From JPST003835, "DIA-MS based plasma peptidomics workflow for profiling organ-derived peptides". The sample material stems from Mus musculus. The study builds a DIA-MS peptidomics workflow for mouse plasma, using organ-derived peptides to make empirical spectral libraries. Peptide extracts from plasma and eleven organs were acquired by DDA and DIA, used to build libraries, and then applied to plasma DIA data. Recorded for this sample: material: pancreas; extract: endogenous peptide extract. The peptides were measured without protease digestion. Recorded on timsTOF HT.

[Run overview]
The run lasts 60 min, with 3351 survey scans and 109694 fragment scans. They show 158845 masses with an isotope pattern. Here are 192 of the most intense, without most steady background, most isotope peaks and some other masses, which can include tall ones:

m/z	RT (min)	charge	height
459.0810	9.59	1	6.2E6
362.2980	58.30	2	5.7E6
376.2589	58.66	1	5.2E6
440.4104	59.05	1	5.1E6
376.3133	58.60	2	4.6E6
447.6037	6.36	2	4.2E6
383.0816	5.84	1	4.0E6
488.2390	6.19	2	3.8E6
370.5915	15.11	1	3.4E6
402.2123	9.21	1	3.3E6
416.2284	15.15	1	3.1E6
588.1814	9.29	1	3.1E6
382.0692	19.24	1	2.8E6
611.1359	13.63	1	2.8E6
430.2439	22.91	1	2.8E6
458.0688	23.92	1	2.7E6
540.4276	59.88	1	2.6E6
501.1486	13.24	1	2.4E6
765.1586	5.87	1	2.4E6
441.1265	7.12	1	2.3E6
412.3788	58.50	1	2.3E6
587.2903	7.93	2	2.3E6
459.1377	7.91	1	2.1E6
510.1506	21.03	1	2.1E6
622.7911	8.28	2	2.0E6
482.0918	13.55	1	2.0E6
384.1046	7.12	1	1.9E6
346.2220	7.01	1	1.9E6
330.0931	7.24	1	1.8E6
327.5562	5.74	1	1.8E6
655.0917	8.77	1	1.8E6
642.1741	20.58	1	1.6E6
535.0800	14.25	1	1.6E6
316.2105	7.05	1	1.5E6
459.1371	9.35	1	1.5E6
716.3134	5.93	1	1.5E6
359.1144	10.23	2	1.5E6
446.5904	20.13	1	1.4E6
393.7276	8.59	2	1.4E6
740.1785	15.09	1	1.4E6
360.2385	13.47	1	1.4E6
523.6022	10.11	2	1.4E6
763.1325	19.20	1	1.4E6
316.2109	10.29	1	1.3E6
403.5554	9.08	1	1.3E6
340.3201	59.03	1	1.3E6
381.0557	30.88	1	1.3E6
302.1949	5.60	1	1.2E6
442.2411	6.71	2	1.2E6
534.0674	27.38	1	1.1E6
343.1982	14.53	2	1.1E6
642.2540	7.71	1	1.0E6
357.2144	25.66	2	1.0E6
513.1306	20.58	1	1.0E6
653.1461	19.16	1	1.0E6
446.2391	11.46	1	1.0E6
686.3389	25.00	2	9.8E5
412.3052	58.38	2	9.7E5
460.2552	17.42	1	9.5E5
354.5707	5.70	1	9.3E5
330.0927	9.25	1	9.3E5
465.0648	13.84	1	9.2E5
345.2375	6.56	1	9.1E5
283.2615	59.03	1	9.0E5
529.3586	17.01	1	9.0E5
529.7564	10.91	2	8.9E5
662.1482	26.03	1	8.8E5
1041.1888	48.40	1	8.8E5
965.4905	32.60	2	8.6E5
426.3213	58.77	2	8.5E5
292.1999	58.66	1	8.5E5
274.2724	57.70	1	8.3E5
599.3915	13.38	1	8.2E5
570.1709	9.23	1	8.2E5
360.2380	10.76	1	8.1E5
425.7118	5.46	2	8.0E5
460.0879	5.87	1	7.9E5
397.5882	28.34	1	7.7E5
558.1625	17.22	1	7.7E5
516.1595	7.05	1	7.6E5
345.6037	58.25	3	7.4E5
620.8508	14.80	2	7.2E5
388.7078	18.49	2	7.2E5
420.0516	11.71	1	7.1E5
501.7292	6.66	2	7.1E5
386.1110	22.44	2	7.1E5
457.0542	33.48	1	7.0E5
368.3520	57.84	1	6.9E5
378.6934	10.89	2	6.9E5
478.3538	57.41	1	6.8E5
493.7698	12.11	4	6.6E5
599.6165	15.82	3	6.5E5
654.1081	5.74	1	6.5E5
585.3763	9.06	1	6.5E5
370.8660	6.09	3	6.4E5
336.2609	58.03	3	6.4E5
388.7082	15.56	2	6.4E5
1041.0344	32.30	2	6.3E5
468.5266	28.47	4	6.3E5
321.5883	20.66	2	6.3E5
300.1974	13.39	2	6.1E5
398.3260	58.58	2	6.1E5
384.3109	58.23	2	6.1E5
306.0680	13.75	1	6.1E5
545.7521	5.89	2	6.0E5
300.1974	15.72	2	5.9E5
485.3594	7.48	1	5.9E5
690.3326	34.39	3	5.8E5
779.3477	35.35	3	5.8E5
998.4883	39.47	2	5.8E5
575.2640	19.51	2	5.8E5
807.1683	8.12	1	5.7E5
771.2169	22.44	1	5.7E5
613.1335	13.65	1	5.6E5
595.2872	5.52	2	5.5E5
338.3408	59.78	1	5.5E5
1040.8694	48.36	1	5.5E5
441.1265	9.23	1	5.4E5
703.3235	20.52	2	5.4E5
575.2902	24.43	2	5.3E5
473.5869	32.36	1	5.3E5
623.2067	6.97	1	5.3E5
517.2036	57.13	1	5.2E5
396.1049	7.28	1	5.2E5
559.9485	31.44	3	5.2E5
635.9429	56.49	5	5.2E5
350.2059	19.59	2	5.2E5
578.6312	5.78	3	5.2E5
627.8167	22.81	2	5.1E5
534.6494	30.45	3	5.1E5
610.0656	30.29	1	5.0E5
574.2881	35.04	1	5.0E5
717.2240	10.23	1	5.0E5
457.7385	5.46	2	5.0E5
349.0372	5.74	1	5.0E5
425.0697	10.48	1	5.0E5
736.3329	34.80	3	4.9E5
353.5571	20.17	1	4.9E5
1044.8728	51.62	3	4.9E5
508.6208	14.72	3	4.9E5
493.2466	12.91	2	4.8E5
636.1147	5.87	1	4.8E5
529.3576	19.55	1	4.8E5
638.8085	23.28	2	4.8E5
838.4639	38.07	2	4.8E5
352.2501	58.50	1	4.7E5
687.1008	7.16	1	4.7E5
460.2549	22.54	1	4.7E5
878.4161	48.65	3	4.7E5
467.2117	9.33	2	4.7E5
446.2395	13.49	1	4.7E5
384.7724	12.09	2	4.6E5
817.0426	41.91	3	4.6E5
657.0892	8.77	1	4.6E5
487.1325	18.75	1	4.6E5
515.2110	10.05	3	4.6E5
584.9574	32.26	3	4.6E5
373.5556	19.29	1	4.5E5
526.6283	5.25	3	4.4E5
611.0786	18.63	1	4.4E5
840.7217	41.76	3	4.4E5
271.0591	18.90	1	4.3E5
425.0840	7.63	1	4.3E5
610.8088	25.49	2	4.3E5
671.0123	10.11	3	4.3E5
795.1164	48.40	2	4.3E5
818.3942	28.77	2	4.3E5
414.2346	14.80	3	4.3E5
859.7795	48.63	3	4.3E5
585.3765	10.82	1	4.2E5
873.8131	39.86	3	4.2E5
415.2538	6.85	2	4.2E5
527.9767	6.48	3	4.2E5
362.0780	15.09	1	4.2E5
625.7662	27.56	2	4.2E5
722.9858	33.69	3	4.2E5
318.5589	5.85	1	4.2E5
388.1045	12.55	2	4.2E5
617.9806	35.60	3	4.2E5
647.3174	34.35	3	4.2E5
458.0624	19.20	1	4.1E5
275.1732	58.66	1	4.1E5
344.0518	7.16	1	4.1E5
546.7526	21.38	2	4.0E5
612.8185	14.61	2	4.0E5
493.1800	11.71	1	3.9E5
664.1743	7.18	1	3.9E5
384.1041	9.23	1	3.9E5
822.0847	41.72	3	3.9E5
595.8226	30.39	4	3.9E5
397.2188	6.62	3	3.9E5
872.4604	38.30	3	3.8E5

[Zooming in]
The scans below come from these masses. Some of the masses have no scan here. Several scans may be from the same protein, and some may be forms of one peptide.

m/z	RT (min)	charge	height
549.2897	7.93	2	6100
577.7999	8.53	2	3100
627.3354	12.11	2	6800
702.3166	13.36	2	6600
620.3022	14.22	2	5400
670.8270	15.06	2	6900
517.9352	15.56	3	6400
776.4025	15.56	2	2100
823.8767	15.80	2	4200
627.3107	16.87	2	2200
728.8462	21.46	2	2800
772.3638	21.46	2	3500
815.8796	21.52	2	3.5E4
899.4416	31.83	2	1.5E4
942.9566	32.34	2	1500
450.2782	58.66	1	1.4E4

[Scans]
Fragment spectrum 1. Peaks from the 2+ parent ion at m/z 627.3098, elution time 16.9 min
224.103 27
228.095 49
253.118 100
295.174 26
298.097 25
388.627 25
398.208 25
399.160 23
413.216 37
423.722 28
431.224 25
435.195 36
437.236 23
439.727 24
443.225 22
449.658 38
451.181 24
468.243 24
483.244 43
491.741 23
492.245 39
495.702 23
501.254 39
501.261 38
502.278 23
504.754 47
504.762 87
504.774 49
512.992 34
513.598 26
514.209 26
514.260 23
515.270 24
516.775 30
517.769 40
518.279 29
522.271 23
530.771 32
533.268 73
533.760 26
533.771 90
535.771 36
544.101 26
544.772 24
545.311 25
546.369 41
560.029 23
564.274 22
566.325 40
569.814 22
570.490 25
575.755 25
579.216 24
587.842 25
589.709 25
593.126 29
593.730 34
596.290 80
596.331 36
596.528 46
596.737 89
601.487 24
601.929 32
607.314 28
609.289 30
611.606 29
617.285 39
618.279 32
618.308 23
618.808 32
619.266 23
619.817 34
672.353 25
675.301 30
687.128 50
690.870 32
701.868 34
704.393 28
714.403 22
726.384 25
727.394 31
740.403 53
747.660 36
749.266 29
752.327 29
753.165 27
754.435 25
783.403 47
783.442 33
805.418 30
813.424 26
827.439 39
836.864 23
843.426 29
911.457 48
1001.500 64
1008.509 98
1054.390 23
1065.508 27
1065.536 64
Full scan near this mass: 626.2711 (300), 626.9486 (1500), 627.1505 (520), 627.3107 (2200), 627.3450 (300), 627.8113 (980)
Match: TSGPGARISSSSF, 99%
Protein: Keratin, type II cytoskeletal 8 (Krt8, P11679) (or a close relative)
Identified fragments:
- y2, 253.118
- y5, 514.209
- y7, 783.403
- y9, 911.457
- y10, 1008.509
- y10^2+, 504.762
- y11, 1065.536
- y11^2+, 533.268
- b8, 740.403
- b9, 827.439
- b11, 1001.500
- b11^2+, 501.254
- b12^2+, 544.772
- y6-18, 609.289
- b3-18, 228.095
- b11-18^2+, 492.245
- b12-18^2+, 535.771
- p-18^2+, 618.308
- y11^2+ M+1, 533.771
- p-18^2+ M+1, 618.808

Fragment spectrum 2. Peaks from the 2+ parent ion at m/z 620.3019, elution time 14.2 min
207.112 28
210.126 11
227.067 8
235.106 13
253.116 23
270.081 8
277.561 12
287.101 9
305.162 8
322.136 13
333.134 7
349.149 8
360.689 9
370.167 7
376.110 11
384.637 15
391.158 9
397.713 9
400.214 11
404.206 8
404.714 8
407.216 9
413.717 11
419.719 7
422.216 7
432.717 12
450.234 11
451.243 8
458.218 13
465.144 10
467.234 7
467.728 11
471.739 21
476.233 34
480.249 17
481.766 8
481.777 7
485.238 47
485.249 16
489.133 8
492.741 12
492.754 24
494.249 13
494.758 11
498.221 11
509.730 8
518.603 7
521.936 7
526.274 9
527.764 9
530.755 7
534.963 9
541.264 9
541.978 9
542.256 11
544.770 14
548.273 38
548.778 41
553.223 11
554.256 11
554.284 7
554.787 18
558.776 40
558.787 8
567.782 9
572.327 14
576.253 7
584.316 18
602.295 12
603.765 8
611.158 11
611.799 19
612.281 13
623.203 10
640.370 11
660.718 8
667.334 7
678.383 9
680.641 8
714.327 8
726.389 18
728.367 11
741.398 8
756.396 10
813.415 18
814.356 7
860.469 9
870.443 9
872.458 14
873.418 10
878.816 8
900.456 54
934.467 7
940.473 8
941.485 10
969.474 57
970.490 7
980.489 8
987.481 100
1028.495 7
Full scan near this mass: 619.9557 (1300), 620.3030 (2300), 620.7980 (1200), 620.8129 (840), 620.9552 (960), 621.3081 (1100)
Match: SGPGARISSSSFS, 99%
Protein: Keratin, type II cytoskeletal 8 (Krt8, P11679) (or a close relative)
Identified fragments:
- y2, 253.116
- y7, 714.327
- y8, 870.443
- y9, 941.485
- y11^2+, 548.273
- b5, 370.167
- b6, 526.274
- b8, 726.389
- b9, 813.415
- b9^2+, 407.216
- b10, 900.456
- b11, 987.481
- b11^2+, 494.249
- b12^2+, 567.782
- y2-18, 235.106
- y3-18, 322.136
- y10-18, 980.489
- b11-18, 969.474
- b11-18^2+, 485.238
- b12-18^2+, 558.776
- a10, 872.458
- p-17^2+, 611.799
- y11^2+ M+1, 548.778

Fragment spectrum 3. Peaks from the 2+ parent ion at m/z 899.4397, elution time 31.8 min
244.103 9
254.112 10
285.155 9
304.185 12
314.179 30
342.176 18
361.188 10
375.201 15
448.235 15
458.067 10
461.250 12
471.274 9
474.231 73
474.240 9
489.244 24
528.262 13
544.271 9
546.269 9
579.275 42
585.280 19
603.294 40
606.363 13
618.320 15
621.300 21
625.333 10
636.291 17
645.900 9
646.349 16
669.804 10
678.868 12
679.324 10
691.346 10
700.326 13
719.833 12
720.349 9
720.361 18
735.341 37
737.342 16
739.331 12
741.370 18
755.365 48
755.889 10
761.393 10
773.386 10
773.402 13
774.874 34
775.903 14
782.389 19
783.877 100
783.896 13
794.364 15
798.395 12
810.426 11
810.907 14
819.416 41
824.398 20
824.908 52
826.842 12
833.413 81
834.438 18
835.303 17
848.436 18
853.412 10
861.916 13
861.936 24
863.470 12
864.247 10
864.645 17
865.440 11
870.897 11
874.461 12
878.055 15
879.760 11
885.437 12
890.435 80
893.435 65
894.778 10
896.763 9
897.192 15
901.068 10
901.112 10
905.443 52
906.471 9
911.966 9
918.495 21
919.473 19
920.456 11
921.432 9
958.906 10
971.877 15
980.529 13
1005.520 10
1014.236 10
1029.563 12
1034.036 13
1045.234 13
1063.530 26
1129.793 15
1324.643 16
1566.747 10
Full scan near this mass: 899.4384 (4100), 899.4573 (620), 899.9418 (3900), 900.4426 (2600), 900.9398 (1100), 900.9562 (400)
Match: FRGSMGTGVGLGGFGGAGVGG, 99%
Protein: Keratin, type II cytoskeletal 8 (Krt8, P11679) (or a close relative)
Identified fragments:
- y7, 474.231
- y8, 621.300
- y10, 735.341
- y11, 848.436
- y12, 905.443
- b4, 448.235
- b5, 579.275
- b6, 636.291
- b7, 737.342
- b8, 794.364
- b9, 893.435
- b11, 1063.530
- b14, 1324.643
- b15^2+, 691.346
- b17^2+, 755.365
- b18, 1566.747
- b18^2+, 783.877
- b19^2+, 833.413
- b20^2+, 861.916
- b18-18^2+, 774.874
- b19-18^2+, 824.398
- b19-17^2+, 824.908
- b20-17^2+, 853.412
- a9, 865.440
- p-18^2+, 890.435
- int. GLGG, 285.155
- int. LGGF, 375.201

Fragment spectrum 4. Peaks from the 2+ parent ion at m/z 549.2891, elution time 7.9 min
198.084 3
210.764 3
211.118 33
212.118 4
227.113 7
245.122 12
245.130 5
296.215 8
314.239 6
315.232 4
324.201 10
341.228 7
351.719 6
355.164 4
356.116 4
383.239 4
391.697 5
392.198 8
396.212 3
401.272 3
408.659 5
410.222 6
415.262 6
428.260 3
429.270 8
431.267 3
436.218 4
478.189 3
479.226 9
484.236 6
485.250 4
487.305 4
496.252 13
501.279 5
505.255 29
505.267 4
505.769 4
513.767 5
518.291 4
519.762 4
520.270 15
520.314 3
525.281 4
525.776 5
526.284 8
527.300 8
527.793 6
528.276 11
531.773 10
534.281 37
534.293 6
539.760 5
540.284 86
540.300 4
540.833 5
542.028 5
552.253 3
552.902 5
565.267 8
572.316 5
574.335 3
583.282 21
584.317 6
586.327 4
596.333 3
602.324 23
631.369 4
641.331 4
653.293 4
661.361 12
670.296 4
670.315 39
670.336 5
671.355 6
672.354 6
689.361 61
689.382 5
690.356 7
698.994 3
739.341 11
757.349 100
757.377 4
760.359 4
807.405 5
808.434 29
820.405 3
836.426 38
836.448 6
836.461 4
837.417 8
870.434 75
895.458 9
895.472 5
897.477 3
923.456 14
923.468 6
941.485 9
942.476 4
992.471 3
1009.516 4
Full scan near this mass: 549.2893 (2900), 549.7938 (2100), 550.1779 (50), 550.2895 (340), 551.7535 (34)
Match: ARISSSSFSR, 99%
Protein: Keratin, type II cytoskeletal 8 (Krt8, P11679) (or a close relative)
Identified fragments:
- y4, 496.252
- y5, 583.282
- y6, 670.315
- y7, 757.349
- y8, 870.434
- y9^2+, 513.767
- b3, 341.228
- b4, 428.260
- b6, 602.324
- b7, 689.361
- b8, 836.426
- b9, 923.456
- y2-17, 245.122
- y3-17, 392.198
- y4-17, 479.226
- y5-18, 565.267
- y6-17, 653.293
- y7-18, 739.341
- y9-17, 1009.516
- y9-17^2+, 505.255
- b2-17, 211.118
- b3-17, 324.201
- b6-18, 584.317
- a7, 661.361
- a8, 808.434
- a9, 895.458
- p-18^2+, 540.284

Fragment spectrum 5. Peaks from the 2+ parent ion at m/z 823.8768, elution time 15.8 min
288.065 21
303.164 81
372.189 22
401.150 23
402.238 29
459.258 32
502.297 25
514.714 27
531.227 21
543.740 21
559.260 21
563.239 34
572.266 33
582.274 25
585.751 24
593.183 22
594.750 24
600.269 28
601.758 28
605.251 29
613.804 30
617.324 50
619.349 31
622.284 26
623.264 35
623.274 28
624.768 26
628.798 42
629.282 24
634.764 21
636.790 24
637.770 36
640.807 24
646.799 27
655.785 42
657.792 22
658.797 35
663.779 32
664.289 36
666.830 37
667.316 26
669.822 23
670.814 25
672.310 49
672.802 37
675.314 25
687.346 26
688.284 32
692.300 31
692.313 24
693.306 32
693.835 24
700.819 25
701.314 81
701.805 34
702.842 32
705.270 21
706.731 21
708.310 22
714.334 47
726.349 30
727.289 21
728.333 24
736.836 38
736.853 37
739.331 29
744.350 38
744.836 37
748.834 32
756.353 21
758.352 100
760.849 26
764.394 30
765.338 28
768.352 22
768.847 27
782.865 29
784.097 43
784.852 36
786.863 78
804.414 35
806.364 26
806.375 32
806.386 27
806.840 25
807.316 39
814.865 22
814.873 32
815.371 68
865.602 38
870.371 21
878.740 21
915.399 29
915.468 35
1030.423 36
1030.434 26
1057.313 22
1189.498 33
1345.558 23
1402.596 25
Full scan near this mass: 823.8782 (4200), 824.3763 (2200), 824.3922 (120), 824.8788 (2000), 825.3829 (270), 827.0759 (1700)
Match: SSSSSFRGSM[Oxidation]GTGVGLGG, 90%
Protein: Keratin, type II cytoskeletal 8 (Krt8, P11679) (or a close relative)
Identified fragments:
- y4, 303.164
- y5, 402.238
- y6, 459.258
- y8, 617.324
- y16^2+, 736.836
- b7, 739.331
- b10, 1030.423
- b12^2+, 594.750
- b13^2+, 623.264
- b14^2+, 672.802
- b15^2+, 701.314
- y14-18^2+, 640.807
- y16-17^2+, 728.333
- b12-18^2+, 585.751
- b14-18^2+, 663.779
- b14-17^2+, 664.289
- b15-18^2+, 692.300
- b16-18^2+, 748.834
- p-18^2+, 814.873
- p-17^2+, 815.371

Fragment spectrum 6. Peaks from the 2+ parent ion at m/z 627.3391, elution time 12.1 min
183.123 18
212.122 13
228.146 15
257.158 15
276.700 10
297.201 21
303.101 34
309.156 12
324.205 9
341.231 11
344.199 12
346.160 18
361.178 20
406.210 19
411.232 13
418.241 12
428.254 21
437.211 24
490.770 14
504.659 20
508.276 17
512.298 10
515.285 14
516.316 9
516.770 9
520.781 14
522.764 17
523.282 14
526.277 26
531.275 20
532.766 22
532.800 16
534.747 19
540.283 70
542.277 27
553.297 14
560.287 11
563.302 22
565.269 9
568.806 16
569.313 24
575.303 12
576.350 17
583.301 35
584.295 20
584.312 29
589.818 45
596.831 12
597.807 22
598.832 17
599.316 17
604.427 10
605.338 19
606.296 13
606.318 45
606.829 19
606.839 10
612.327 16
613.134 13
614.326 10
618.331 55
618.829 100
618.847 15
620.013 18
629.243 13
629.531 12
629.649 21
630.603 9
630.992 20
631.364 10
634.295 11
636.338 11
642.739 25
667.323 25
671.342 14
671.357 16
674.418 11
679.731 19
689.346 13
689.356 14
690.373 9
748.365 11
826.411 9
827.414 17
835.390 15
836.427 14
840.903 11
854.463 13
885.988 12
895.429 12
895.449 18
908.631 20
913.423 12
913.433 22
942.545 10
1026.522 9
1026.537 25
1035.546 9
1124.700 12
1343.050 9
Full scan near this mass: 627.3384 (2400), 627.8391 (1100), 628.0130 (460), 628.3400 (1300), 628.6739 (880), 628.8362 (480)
Against scan 4, this peptide measures about 156.10 Da heavier. Shared peaks include that scan's b3, b4, b7 and b8. Shifted by that mass: that scan's y6 to 826.411 (y8 here), y7 to 913.433 (y9 here), y8 to 1026.522 (y10 here).
Match: ARISSSSFSRVG, 90%
Protein: Keratin, type II cytoskeletal 8 (Krt8, P11679) (or a close relative)
Identified fragments:
- y4, 418.241
- y8, 826.411
- y9, 913.433
- y10, 1026.522
- b2, 228.146
- b3, 341.231
- b4, 428.254
- b5, 515.285
- b7, 689.356
- b8, 836.427
- b10^2+, 540.283
- b11^2+, 589.818
- y7-18^2+, 361.178
- y9-18, 895.429
- y11-17^2+, 583.301
- b3-17, 324.205
- b4-17, 411.232
- b6-18, 584.312
- b7-18, 671.342
- b10-18^2+, 531.275
- p-18^2+, 618.331
- p-17^2+, 618.829

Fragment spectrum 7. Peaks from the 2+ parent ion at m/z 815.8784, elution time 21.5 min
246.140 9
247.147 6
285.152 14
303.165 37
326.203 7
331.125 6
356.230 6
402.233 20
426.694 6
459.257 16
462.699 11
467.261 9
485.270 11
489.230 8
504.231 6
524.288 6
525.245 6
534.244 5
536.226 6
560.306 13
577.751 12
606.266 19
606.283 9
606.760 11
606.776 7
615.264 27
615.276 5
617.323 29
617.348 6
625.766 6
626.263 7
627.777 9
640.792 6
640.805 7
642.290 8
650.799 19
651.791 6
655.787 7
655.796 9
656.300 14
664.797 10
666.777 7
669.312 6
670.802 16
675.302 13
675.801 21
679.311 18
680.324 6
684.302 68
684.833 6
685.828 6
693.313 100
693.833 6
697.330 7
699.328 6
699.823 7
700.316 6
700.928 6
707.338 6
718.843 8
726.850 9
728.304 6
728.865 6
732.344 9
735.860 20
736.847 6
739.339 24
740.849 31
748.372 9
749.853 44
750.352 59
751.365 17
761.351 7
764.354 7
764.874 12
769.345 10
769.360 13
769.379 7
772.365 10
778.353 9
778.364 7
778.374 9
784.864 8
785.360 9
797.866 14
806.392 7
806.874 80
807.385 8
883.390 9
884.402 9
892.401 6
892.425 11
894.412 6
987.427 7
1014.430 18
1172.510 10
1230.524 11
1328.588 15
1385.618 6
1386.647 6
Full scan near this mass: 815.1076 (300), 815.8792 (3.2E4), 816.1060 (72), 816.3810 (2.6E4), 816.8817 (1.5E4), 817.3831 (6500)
Compared with scan 5, the neutral mass is about 16.00 Da lighter. Recurring here: that scan's b7, y4, y5, y6 and y8. Shifted by that mass, divided by the ion's charge: that scan's b10 to 1014.430, b13^2+ to 615.264, b14^2+ to 664.797, b15^2+ to 693.313.
Match: SSSSSFRGSMGTGVGLGG, 99%
Protein: Keratin, type II cytoskeletal 8 (Krt8, P11679) (or a close relative)
Identified fragments:
- y3, 246.140
- y4, 303.165
- y5, 402.233
- y6, 459.257
- y7, 560.306
- y8, 617.323
- y9, 748.372
- y11, 892.425
- y17^2+, 772.365
- b7, 739.339
- b9, 883.390
- b10, 1014.430
- b11^2+, 536.226
- b12, 1172.510
- b13^2+, 615.264
- b14, 1328.588
- b14^2+, 664.797
- b15, 1385.618
- b15^2+, 693.313
- b16^2+, 749.853
- b17^2+, 778.364
- b4-18, 331.125
- b8-18, 778.353
- b12-18^2+, 577.751
- b13-18^2+, 606.266
- b13-17^2+, 606.760
- b14-18^2+, 655.796
- b15-18^2+, 684.302
- b16-18^2+, 740.849
- b17-18^2+, 769.360
- p-18^2+, 806.874
- b14-18^2+ M+1, 656.300
- b16^2+ M+1, 750.352

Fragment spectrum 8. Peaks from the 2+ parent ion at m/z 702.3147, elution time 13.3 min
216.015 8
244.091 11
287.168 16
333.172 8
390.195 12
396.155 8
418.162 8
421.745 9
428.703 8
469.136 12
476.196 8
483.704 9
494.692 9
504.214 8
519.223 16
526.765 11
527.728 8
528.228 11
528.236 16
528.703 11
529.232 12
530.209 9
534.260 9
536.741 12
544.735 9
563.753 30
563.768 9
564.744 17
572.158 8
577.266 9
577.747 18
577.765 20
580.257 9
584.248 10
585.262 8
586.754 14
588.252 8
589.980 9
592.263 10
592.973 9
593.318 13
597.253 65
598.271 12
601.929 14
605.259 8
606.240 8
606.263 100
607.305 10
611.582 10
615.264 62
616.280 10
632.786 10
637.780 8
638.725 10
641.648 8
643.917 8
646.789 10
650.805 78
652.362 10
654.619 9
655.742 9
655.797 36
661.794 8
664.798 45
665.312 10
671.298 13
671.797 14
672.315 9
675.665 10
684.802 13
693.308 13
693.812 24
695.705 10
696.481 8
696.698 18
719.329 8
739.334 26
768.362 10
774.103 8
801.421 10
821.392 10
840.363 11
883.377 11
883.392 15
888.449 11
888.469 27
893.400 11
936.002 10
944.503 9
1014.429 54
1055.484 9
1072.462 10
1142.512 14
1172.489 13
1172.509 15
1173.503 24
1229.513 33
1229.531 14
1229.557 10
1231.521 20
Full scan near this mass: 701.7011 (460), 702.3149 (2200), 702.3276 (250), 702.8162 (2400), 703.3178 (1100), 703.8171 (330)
Against scan 7, this peptide measures about 227.13 Da lighter. Recurring here: that scan's b7, b9, b10, b12, b13^2+ and b14^2+. Moved by the same mass: scan 7's y7 to 333.172 (y4 here), y8 to 390.195 (y5 here).
Match: SSSSSFRGSMGTGVG, 99%
Protein: Keratin, type II cytoskeletal 8 (Krt8, P11679) (or a close relative)
Identified fragments:
- y4, 333.172
- y5, 390.195
- y9, 821.392
- y11, 1055.484
- y12, 1142.512
- y13, 1229.557
- b7, 739.334
- b9, 883.392
- b10, 1014.429
- b12, 1172.509
- b12^2+, 586.754
- b13, 1229.513
- b13^2+, 615.264
- b14^2+, 664.798
- b3-18, 244.091
- b5-18, 418.162
- b12-18^2+, 577.747
- b13-18^2+, 606.263
- b14-18^2+, 655.797
- p-18^2+, 693.308
- p-17^2+, 693.812

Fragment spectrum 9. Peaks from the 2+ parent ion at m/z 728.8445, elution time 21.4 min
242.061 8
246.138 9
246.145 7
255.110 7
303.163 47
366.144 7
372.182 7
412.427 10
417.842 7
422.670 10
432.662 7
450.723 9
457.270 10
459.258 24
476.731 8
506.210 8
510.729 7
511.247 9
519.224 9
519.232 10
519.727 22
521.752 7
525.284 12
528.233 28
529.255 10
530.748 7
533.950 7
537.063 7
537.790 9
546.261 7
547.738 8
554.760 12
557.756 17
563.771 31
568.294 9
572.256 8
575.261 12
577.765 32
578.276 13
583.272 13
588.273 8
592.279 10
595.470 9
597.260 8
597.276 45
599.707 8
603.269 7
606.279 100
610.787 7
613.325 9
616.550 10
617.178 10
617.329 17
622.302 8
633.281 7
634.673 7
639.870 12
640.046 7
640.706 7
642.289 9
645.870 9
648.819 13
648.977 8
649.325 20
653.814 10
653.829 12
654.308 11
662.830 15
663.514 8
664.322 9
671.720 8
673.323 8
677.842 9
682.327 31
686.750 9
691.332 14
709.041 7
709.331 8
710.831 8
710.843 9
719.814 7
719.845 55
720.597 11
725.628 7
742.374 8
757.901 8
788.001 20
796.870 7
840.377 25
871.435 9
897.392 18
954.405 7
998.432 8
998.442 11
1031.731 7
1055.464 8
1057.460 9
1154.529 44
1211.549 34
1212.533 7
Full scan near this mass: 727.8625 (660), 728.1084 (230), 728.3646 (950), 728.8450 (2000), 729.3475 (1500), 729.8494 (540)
Against scan 7, the neutral mass is about 174.07 Da lighter. The peaks in common include that scan's y3, y4, y6 and y8. Shifted by that mass, divided by the ion's charge: that scan's b9 to 709.331 (b7 here), b10 to 840.377 (b8 here), b12 to 998.432 (b10 here), b13^2+ to 528.233 (b11^2+ here), b14 to 1154.529 (b12 here).
Match: SSSFRGSMGTGVGLGG, 99%
Protein: Keratin, type II cytoskeletal 8 (Krt8, P11679) (or a close relative)
Identified fragments:
- y3, 246.145
- y4, 303.163
- y6, 459.258
- y8, 617.329
- b6, 622.302
- b7, 709.331
- b8, 840.377
- b9, 897.392
- b10, 998.432
- b11, 1055.464
- b11^2+, 528.233
- b12, 1154.529
- b12^2+, 577.765
- b13, 1211.549
- b13^2+, 606.279
- b14^2+, 662.830
- b15^2+, 691.332
- b11-18^2+, 519.224
- b11-17^2+, 519.727
- b13-18^2+, 597.276
- b14-18^2+, 653.814
- b14-17^2+, 654.308
- b15-18^2+, 682.327
- p-18^2+, 719.845

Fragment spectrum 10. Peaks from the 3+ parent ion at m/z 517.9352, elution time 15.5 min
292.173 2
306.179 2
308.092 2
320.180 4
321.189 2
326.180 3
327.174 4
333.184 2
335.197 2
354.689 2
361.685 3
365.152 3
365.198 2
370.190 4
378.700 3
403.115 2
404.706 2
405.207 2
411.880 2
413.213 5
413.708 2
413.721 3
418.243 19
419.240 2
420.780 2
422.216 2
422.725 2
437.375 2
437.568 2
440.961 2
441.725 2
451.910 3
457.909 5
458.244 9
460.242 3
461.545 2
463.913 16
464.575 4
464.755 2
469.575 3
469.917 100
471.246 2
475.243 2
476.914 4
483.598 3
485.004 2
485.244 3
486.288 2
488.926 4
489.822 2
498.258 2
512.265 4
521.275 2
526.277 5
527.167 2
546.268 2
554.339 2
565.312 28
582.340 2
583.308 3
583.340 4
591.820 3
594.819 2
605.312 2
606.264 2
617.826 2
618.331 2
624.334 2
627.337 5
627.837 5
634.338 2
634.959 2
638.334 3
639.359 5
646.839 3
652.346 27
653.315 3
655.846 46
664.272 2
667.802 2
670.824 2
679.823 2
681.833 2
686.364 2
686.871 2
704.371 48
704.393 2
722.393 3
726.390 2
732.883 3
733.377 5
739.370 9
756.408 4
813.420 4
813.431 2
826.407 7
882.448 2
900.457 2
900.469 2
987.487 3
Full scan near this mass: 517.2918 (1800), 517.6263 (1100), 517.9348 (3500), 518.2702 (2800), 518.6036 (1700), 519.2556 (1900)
Relative to scan 6, the neutral mass is about 298.12 Da heavier. The peaks in common include that scan's y4 and y8. Moved by the same mass: scan 6's b2 to 526.277 (b6 here), b3 to 639.359 (b7 here), b4 to 726.390 (b8 here), b5 to 813.420 (b9 here), b7 to 987.487 (b11 here).
Match: SGPGARISSSSFSRVG, 99%
Protein: Keratin, type II cytoskeletal 8 (Krt8, P11679) (or a close relative)
Identified fragments:
- y4, 418.243
- y5, 565.312
- y6, 652.346
- y7, 739.370
- y7^2+, 370.190
- y8, 826.407
- y8^2+, 413.708
- y11^2+, 591.820
- y12^2+, 627.337
- y13^2+, 655.846
- y13^3+, 437.568
- y14^2+, 704.371
- y14^3+, 469.917
- y15^2+, 732.883
- y15^3+, 488.926
- b6, 526.277
- b7, 639.359
- b7^2+, 320.180
- b8, 726.390
- b9, 813.420
- b10, 900.457
- b11, 987.487
- y6-18, 634.338
- y8-18^2+, 404.706
- y11-17^2+, 583.308
- y12-18^2+, 618.331
- y13-18^2+, 646.839
- b8-18^2+, 354.689
- b10-18, 882.448
- b10-18^2+, 441.725
- b11-18^2+, 485.244
- p-17^3+, 512.265
- int. PGARIS, 582.340
- y12^2+ M+1, 627.837

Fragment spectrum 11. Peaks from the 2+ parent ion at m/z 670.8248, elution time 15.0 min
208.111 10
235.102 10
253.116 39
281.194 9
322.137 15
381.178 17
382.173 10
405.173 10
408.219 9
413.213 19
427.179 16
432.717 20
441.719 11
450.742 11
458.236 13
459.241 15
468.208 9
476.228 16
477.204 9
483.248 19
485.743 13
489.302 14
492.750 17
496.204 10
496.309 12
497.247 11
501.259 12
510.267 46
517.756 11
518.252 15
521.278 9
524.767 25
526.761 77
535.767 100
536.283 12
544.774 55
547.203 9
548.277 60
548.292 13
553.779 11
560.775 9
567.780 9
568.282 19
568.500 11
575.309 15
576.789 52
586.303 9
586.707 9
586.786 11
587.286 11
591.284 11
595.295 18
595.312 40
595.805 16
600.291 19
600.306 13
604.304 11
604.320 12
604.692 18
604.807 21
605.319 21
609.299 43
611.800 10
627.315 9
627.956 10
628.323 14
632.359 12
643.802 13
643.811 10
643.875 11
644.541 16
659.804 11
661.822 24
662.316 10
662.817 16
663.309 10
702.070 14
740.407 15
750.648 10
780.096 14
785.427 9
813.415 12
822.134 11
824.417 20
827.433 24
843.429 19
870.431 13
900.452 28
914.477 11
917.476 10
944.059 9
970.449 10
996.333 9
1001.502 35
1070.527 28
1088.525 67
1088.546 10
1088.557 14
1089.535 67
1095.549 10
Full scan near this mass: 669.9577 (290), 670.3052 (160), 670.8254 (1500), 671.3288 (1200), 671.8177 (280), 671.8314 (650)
Against scan 1, this peptide measures about 87.03 Da heavier. Recurring here: that scan's b8, b9, b11, b11^2+ and b12^2+. Shifted by that mass, divided by the ion's charge: that scan's y7 to 870.431 (y8 here), y10 to 1095.549 (y11 here), y10^2+ to 548.277 (y11^2+ here), y11^2+ to 576.789 (y12^2+ here).
Match: TSGPGARISSSSFS, 99%
Protein: Keratin, type II cytoskeletal 8 (Krt8, P11679) (or a close relative)
Identified fragments:
- y2, 253.116
- y4, 427.179
- y8, 870.431
- y11, 1095.549
- y11^2+, 548.277
- y12^2+, 576.789
- b7, 627.315
- b8, 740.407
- b9, 827.433
- b10, 914.477
- b11, 1001.502
- b11^2+, 501.259
- b12, 1088.525
- b12^2+, 544.774
- y3-18, 322.137
- y5-18, 496.204
- y12-18^2+, 567.780
- y12-17^2+, 568.282
- y13-17^2+, 611.800
- b5-18, 382.173
- b7-18, 609.299
- b11-17^2+, 492.750
- b12-18, 1070.527
- b12-18^2+, 535.767
- p-18^2+, 661.822
- p-17^2+, 662.316
- b12 M+1, 1089.535

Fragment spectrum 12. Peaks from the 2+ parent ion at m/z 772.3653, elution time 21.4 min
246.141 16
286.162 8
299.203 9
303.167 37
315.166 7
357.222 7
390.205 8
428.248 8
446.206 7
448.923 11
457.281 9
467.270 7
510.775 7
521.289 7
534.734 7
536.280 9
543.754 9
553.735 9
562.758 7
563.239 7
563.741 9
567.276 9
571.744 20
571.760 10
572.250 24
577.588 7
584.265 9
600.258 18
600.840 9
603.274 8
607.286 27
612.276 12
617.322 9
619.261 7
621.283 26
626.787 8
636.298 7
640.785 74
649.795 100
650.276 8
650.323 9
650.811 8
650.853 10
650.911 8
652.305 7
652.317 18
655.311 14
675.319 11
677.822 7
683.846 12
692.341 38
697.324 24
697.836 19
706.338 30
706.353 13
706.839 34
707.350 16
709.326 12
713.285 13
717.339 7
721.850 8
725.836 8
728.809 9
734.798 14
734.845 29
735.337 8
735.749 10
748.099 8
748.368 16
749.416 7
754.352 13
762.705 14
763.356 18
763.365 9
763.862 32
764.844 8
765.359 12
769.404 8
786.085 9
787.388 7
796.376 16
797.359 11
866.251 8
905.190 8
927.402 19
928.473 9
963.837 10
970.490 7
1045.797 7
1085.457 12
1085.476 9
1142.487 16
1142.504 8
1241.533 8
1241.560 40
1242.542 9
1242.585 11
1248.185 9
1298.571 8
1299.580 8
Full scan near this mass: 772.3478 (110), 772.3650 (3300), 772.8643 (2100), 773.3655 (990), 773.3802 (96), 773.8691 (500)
Relative to scan 7, this peptide measures about 87.03 Da lighter. Shared peaks include scan 7's y3, y4, y8 and y9. Shifted by that mass, divided by the ion's charge: scan 7's b7 to 652.305 (b6 here), b10 to 927.402 (b9 here), b12 to 1085.476 (b11 here), b13^2+ to 571.744 (b12^2+ here), b14 to 1241.560 (b13 here).
Match: SSSSFRGSMGTGVGLGG, 99%
Protein: Keratin, type II cytoskeletal 8 (Krt8, P11679) (or a close relative)
Identified fragments:
- y3, 246.141
- y4, 303.167
- y8, 617.322
- y9, 748.368
- b6, 652.305
- b7, 709.326
- b9, 927.402
- b11, 1085.476
- b12, 1142.487
- b12^2+, 571.744
- b13, 1241.560
- b13^2+, 621.283
- b14, 1298.571
- b14^2+, 649.795
- b15^2+, 706.338
- b16^2+, 734.845
- b11-17^2+, 534.734
- b12-17^2+, 563.239
- b13-18^2+, 612.276
- b14-18^2+, 640.785
- b15-18^2+, 697.324
- b16-18^2+, 725.836
- p-18^2+, 763.356
- p-17^2+, 763.862
- int. GTGV, 315.166
- b12-17^2+ M+1, 563.741
- b12^2+ M+1, 572.250
- b15^2+ M+1, 706.839
- b14 M+1, 1299.580

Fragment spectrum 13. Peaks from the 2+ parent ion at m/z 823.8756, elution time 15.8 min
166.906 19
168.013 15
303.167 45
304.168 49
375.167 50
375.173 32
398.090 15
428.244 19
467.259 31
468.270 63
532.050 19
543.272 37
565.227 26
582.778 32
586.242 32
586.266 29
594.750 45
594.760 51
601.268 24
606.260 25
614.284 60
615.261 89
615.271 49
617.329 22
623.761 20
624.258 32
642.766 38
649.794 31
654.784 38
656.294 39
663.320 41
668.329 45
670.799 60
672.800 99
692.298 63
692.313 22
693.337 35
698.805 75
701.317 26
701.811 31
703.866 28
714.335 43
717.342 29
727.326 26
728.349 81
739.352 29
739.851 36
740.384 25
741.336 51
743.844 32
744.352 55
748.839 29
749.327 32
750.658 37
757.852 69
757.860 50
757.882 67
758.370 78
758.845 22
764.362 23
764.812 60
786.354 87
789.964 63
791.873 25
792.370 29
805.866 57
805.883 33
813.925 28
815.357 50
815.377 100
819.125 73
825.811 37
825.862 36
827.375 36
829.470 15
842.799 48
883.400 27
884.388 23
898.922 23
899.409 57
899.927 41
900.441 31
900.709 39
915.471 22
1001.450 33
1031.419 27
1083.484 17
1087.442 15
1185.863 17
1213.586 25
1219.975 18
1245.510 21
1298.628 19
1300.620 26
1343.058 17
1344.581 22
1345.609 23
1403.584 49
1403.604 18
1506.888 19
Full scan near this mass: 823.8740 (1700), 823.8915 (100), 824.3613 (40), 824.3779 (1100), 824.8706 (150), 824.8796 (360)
The same precursor as scan 5 and at about the same time. Recurring here: scan 5's b12^2+, b14^2+, b15^2+, y4 and y8.
Match: SSSSSFRGSM[Oxidation]GTGVGLGG, 99%
Protein: Keratin, type II cytoskeletal 8 (Krt8, P11679) (or a close relative)
Identified fragments:
- y4, 303.167
- y8, 617.329
- y9, 764.362
- y14, 1298.628
- y15^2+, 693.337
- b9, 883.400
- b11, 1087.442
- b12^2+, 594.750
- b13, 1245.510
- b14, 1344.581
- b14^2+, 672.800
- b15^2+, 701.317
- b16^2+, 757.852
- b17^2+, 786.354
- b6-18, 565.227
- b12-17^2+, 586.242
- b15-18^2+, 692.298
- b16-18^2+, 748.839
- b16-17^2+, 749.327
- p-17^2+, 815.357

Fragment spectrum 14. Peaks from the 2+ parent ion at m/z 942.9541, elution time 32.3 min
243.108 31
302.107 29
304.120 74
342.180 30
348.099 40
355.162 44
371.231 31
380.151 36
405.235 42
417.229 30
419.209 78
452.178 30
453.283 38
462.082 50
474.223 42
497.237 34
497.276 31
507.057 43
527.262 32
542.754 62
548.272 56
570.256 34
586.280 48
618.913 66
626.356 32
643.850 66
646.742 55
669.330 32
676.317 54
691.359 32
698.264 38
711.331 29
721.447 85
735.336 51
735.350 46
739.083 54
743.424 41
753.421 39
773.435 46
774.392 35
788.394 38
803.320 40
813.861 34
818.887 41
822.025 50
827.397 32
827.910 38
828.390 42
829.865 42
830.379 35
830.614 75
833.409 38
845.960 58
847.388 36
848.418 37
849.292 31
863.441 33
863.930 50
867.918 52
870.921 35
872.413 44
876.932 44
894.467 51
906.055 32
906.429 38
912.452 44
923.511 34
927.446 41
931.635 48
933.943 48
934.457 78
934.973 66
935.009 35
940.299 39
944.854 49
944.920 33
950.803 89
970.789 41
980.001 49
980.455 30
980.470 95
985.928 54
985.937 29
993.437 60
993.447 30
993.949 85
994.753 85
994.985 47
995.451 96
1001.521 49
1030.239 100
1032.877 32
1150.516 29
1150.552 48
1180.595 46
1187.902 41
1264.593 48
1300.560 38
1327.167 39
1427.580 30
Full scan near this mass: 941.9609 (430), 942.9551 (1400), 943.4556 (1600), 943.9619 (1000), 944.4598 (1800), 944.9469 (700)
Against scan 3, this peptide measures about 87.03 Da heavier. Recurring here: scan 3's y7, y10 and y11. Shifted by that mass, divided by the ion's charge: that scan's b9 to 980.455 (b10 here), b11 to 1150.552 (b12 here), b18^2+ to 827.397 (b19^2+ here), b19^2+ to 876.932 (b20^2+ here).
Match: SFRGSMGTGVGLGGFGGAGVGG, 90%
Protein: Keratin, type II cytoskeletal 8 (Krt8, P11679) (or a close relative)
Identified fragments:
- y7, 474.223
- y10, 735.336
- y11, 848.418
- b10, 980.455
- b12, 1150.552
- b14, 1264.593
- b19^2+, 827.397
- b20^2+, 876.932
- b19-17^2+, 818.887
- b20-18^2+, 867.918
- p-18^2+, 933.943
- p-17^2+, 934.457

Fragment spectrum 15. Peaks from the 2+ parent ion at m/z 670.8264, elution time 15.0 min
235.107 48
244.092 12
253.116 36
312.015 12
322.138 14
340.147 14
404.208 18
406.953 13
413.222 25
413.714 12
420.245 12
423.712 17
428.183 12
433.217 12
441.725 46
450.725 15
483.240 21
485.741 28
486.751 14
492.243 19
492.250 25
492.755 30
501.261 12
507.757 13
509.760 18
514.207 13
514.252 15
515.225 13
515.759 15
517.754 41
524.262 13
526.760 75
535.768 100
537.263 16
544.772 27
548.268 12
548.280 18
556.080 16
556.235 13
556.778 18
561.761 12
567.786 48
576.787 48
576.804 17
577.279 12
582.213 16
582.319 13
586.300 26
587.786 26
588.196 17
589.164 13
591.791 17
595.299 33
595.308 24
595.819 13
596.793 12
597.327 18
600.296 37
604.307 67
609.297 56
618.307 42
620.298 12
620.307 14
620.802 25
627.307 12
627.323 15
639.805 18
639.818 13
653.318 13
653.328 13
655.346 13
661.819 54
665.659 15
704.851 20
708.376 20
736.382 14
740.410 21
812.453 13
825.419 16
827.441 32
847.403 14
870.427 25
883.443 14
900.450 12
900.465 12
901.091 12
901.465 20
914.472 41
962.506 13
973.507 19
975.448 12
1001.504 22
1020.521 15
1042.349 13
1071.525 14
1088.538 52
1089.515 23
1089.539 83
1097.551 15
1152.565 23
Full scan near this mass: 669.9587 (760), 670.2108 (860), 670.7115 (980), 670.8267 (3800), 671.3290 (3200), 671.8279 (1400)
Same precursor as scan 11 and at about the same time. Recurring here: that scan's b11, b11^2+, b12, b12^2+, y2, y8, y11^2+ and y12^2+.
Match: TSGPGARISSSSFS, 99%
Protein: Keratin, type II cytoskeletal 8 (Krt8, P11679) (or a close relative)
Identified fragments:
- y2, 253.116
- y3, 340.147
- y5, 514.207
- y8, 870.427
- y11^2+, 548.280
- y12, 1152.565
- y12^2+, 576.787
- y13^2+, 620.298
- b7, 627.323
- b8, 740.410
- b9, 827.441
- b10, 914.472
- b11, 1001.504
- b11^2+, 501.261
- b12, 1088.538
- b12^2+, 544.772
- b13^2+, 618.307
- y2-18, 235.107
- y3-18, 322.138
- y12-18^2+, 567.786
- b11-18^2+, 492.250
- b12-17, 1071.525
- b12-18^2+, 535.768
- b13-18^2+, 609.297
- a11, 973.507
- p-18^2+, 661.819
- b11-18^2+ M+1, 492.755

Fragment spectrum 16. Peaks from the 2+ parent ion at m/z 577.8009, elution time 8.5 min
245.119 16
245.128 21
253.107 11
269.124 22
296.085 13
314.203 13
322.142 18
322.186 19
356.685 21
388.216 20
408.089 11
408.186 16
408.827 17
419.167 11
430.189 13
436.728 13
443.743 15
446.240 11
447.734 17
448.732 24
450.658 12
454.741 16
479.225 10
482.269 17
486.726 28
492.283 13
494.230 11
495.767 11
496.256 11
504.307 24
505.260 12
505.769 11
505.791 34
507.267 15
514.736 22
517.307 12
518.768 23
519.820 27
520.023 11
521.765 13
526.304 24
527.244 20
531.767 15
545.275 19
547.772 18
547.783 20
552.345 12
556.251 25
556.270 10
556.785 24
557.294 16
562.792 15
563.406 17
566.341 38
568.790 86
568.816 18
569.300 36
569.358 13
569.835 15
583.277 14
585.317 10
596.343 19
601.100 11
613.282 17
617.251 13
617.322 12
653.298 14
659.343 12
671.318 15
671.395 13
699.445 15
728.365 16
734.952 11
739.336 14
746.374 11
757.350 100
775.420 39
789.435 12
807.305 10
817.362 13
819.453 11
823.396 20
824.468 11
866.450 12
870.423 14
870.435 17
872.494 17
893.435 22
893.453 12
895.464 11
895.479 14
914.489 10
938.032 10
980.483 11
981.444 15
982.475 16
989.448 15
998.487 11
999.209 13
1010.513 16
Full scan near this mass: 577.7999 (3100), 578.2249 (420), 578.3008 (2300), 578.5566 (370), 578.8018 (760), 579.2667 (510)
Compared with scan 4, the neutral mass is about 57.02 Da heavier. The peaks in common include scan 4's y4, y5, y7 and y8. Shifted by that mass: scan 4's b6 to 659.343 (b7 here), b7 to 746.374 (b8 here), b8 to 893.453 (b9 here), b9 to 980.483 (b10 here).
Match: GARISSSSFSR, 99%
Protein: Keratin, type II cytoskeletal 8 (Krt8, P11679) (or a close relative)
Identified fragments:
- y4, 496.256
- y5, 583.277
- y7, 757.350
- y8, 870.435
- b7, 659.343
- b8, 746.374
- b9, 893.453
- b10, 980.483
- y2-17, 245.128
- y4-17, 479.225
- y6-17, 653.298
- y7-18, 739.336
- y9-17^2+, 505.260
- b8-18, 728.365
- p-18^2+, 568.790
- int. SSF, 322.142

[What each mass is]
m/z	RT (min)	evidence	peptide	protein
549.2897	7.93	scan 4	ARISSSSFSR	Krt8 (or a close relative)
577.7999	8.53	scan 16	GARISSSSFSR	Krt8 (or a close relative)
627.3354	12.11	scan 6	ARISSSSFSRVG	Krt8 (or a close relative)
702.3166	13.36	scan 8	SSSSSFRGSMGTGVG	Krt8 (or a close relative)
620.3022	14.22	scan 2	SGPGARISSSSFS	Krt8 (or a close relative)
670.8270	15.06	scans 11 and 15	TSGPGARISSSSFS	Krt8 (or a close relative)
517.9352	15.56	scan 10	SGPGARISSSSFSRVG	Krt8 (or a close relative)
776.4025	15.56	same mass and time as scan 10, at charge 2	SGPGARISSSSFSRVG	Krt8 (or a close relative)
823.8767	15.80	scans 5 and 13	SSSSSFRGSM[Oxidation]GTGVGLGG	Krt8 (or a close relative)
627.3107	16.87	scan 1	TSGPGARISSSSF	Krt8 (or a close relative)
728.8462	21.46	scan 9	SSSFRGSMGTGVGLGG	Krt8 (or a close relative)
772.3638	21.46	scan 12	SSSSFRGSMGTGVGLGG	Krt8 (or a close relative)
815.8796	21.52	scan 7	SSSSSFRGSMGTGVGLGG	Krt8 (or a close relative)
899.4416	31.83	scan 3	FRGSMGTGVGLGGFGGAGVGG	Krt8 (or a close relative)
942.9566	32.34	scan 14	SFRGSMGTGVGLGGFGGAGVGG	Krt8 (or a close relative)
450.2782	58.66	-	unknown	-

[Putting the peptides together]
- Scans 1, 2, 3, 4, 5, 6, 7, 8, 9, 10, 11, 12, 13, 14, 15 and 16: 13 peptides of Keratin, type II cytoskeletal 8 (Krt8, P11679). These scans cover residues 26-68 of its 490 residues.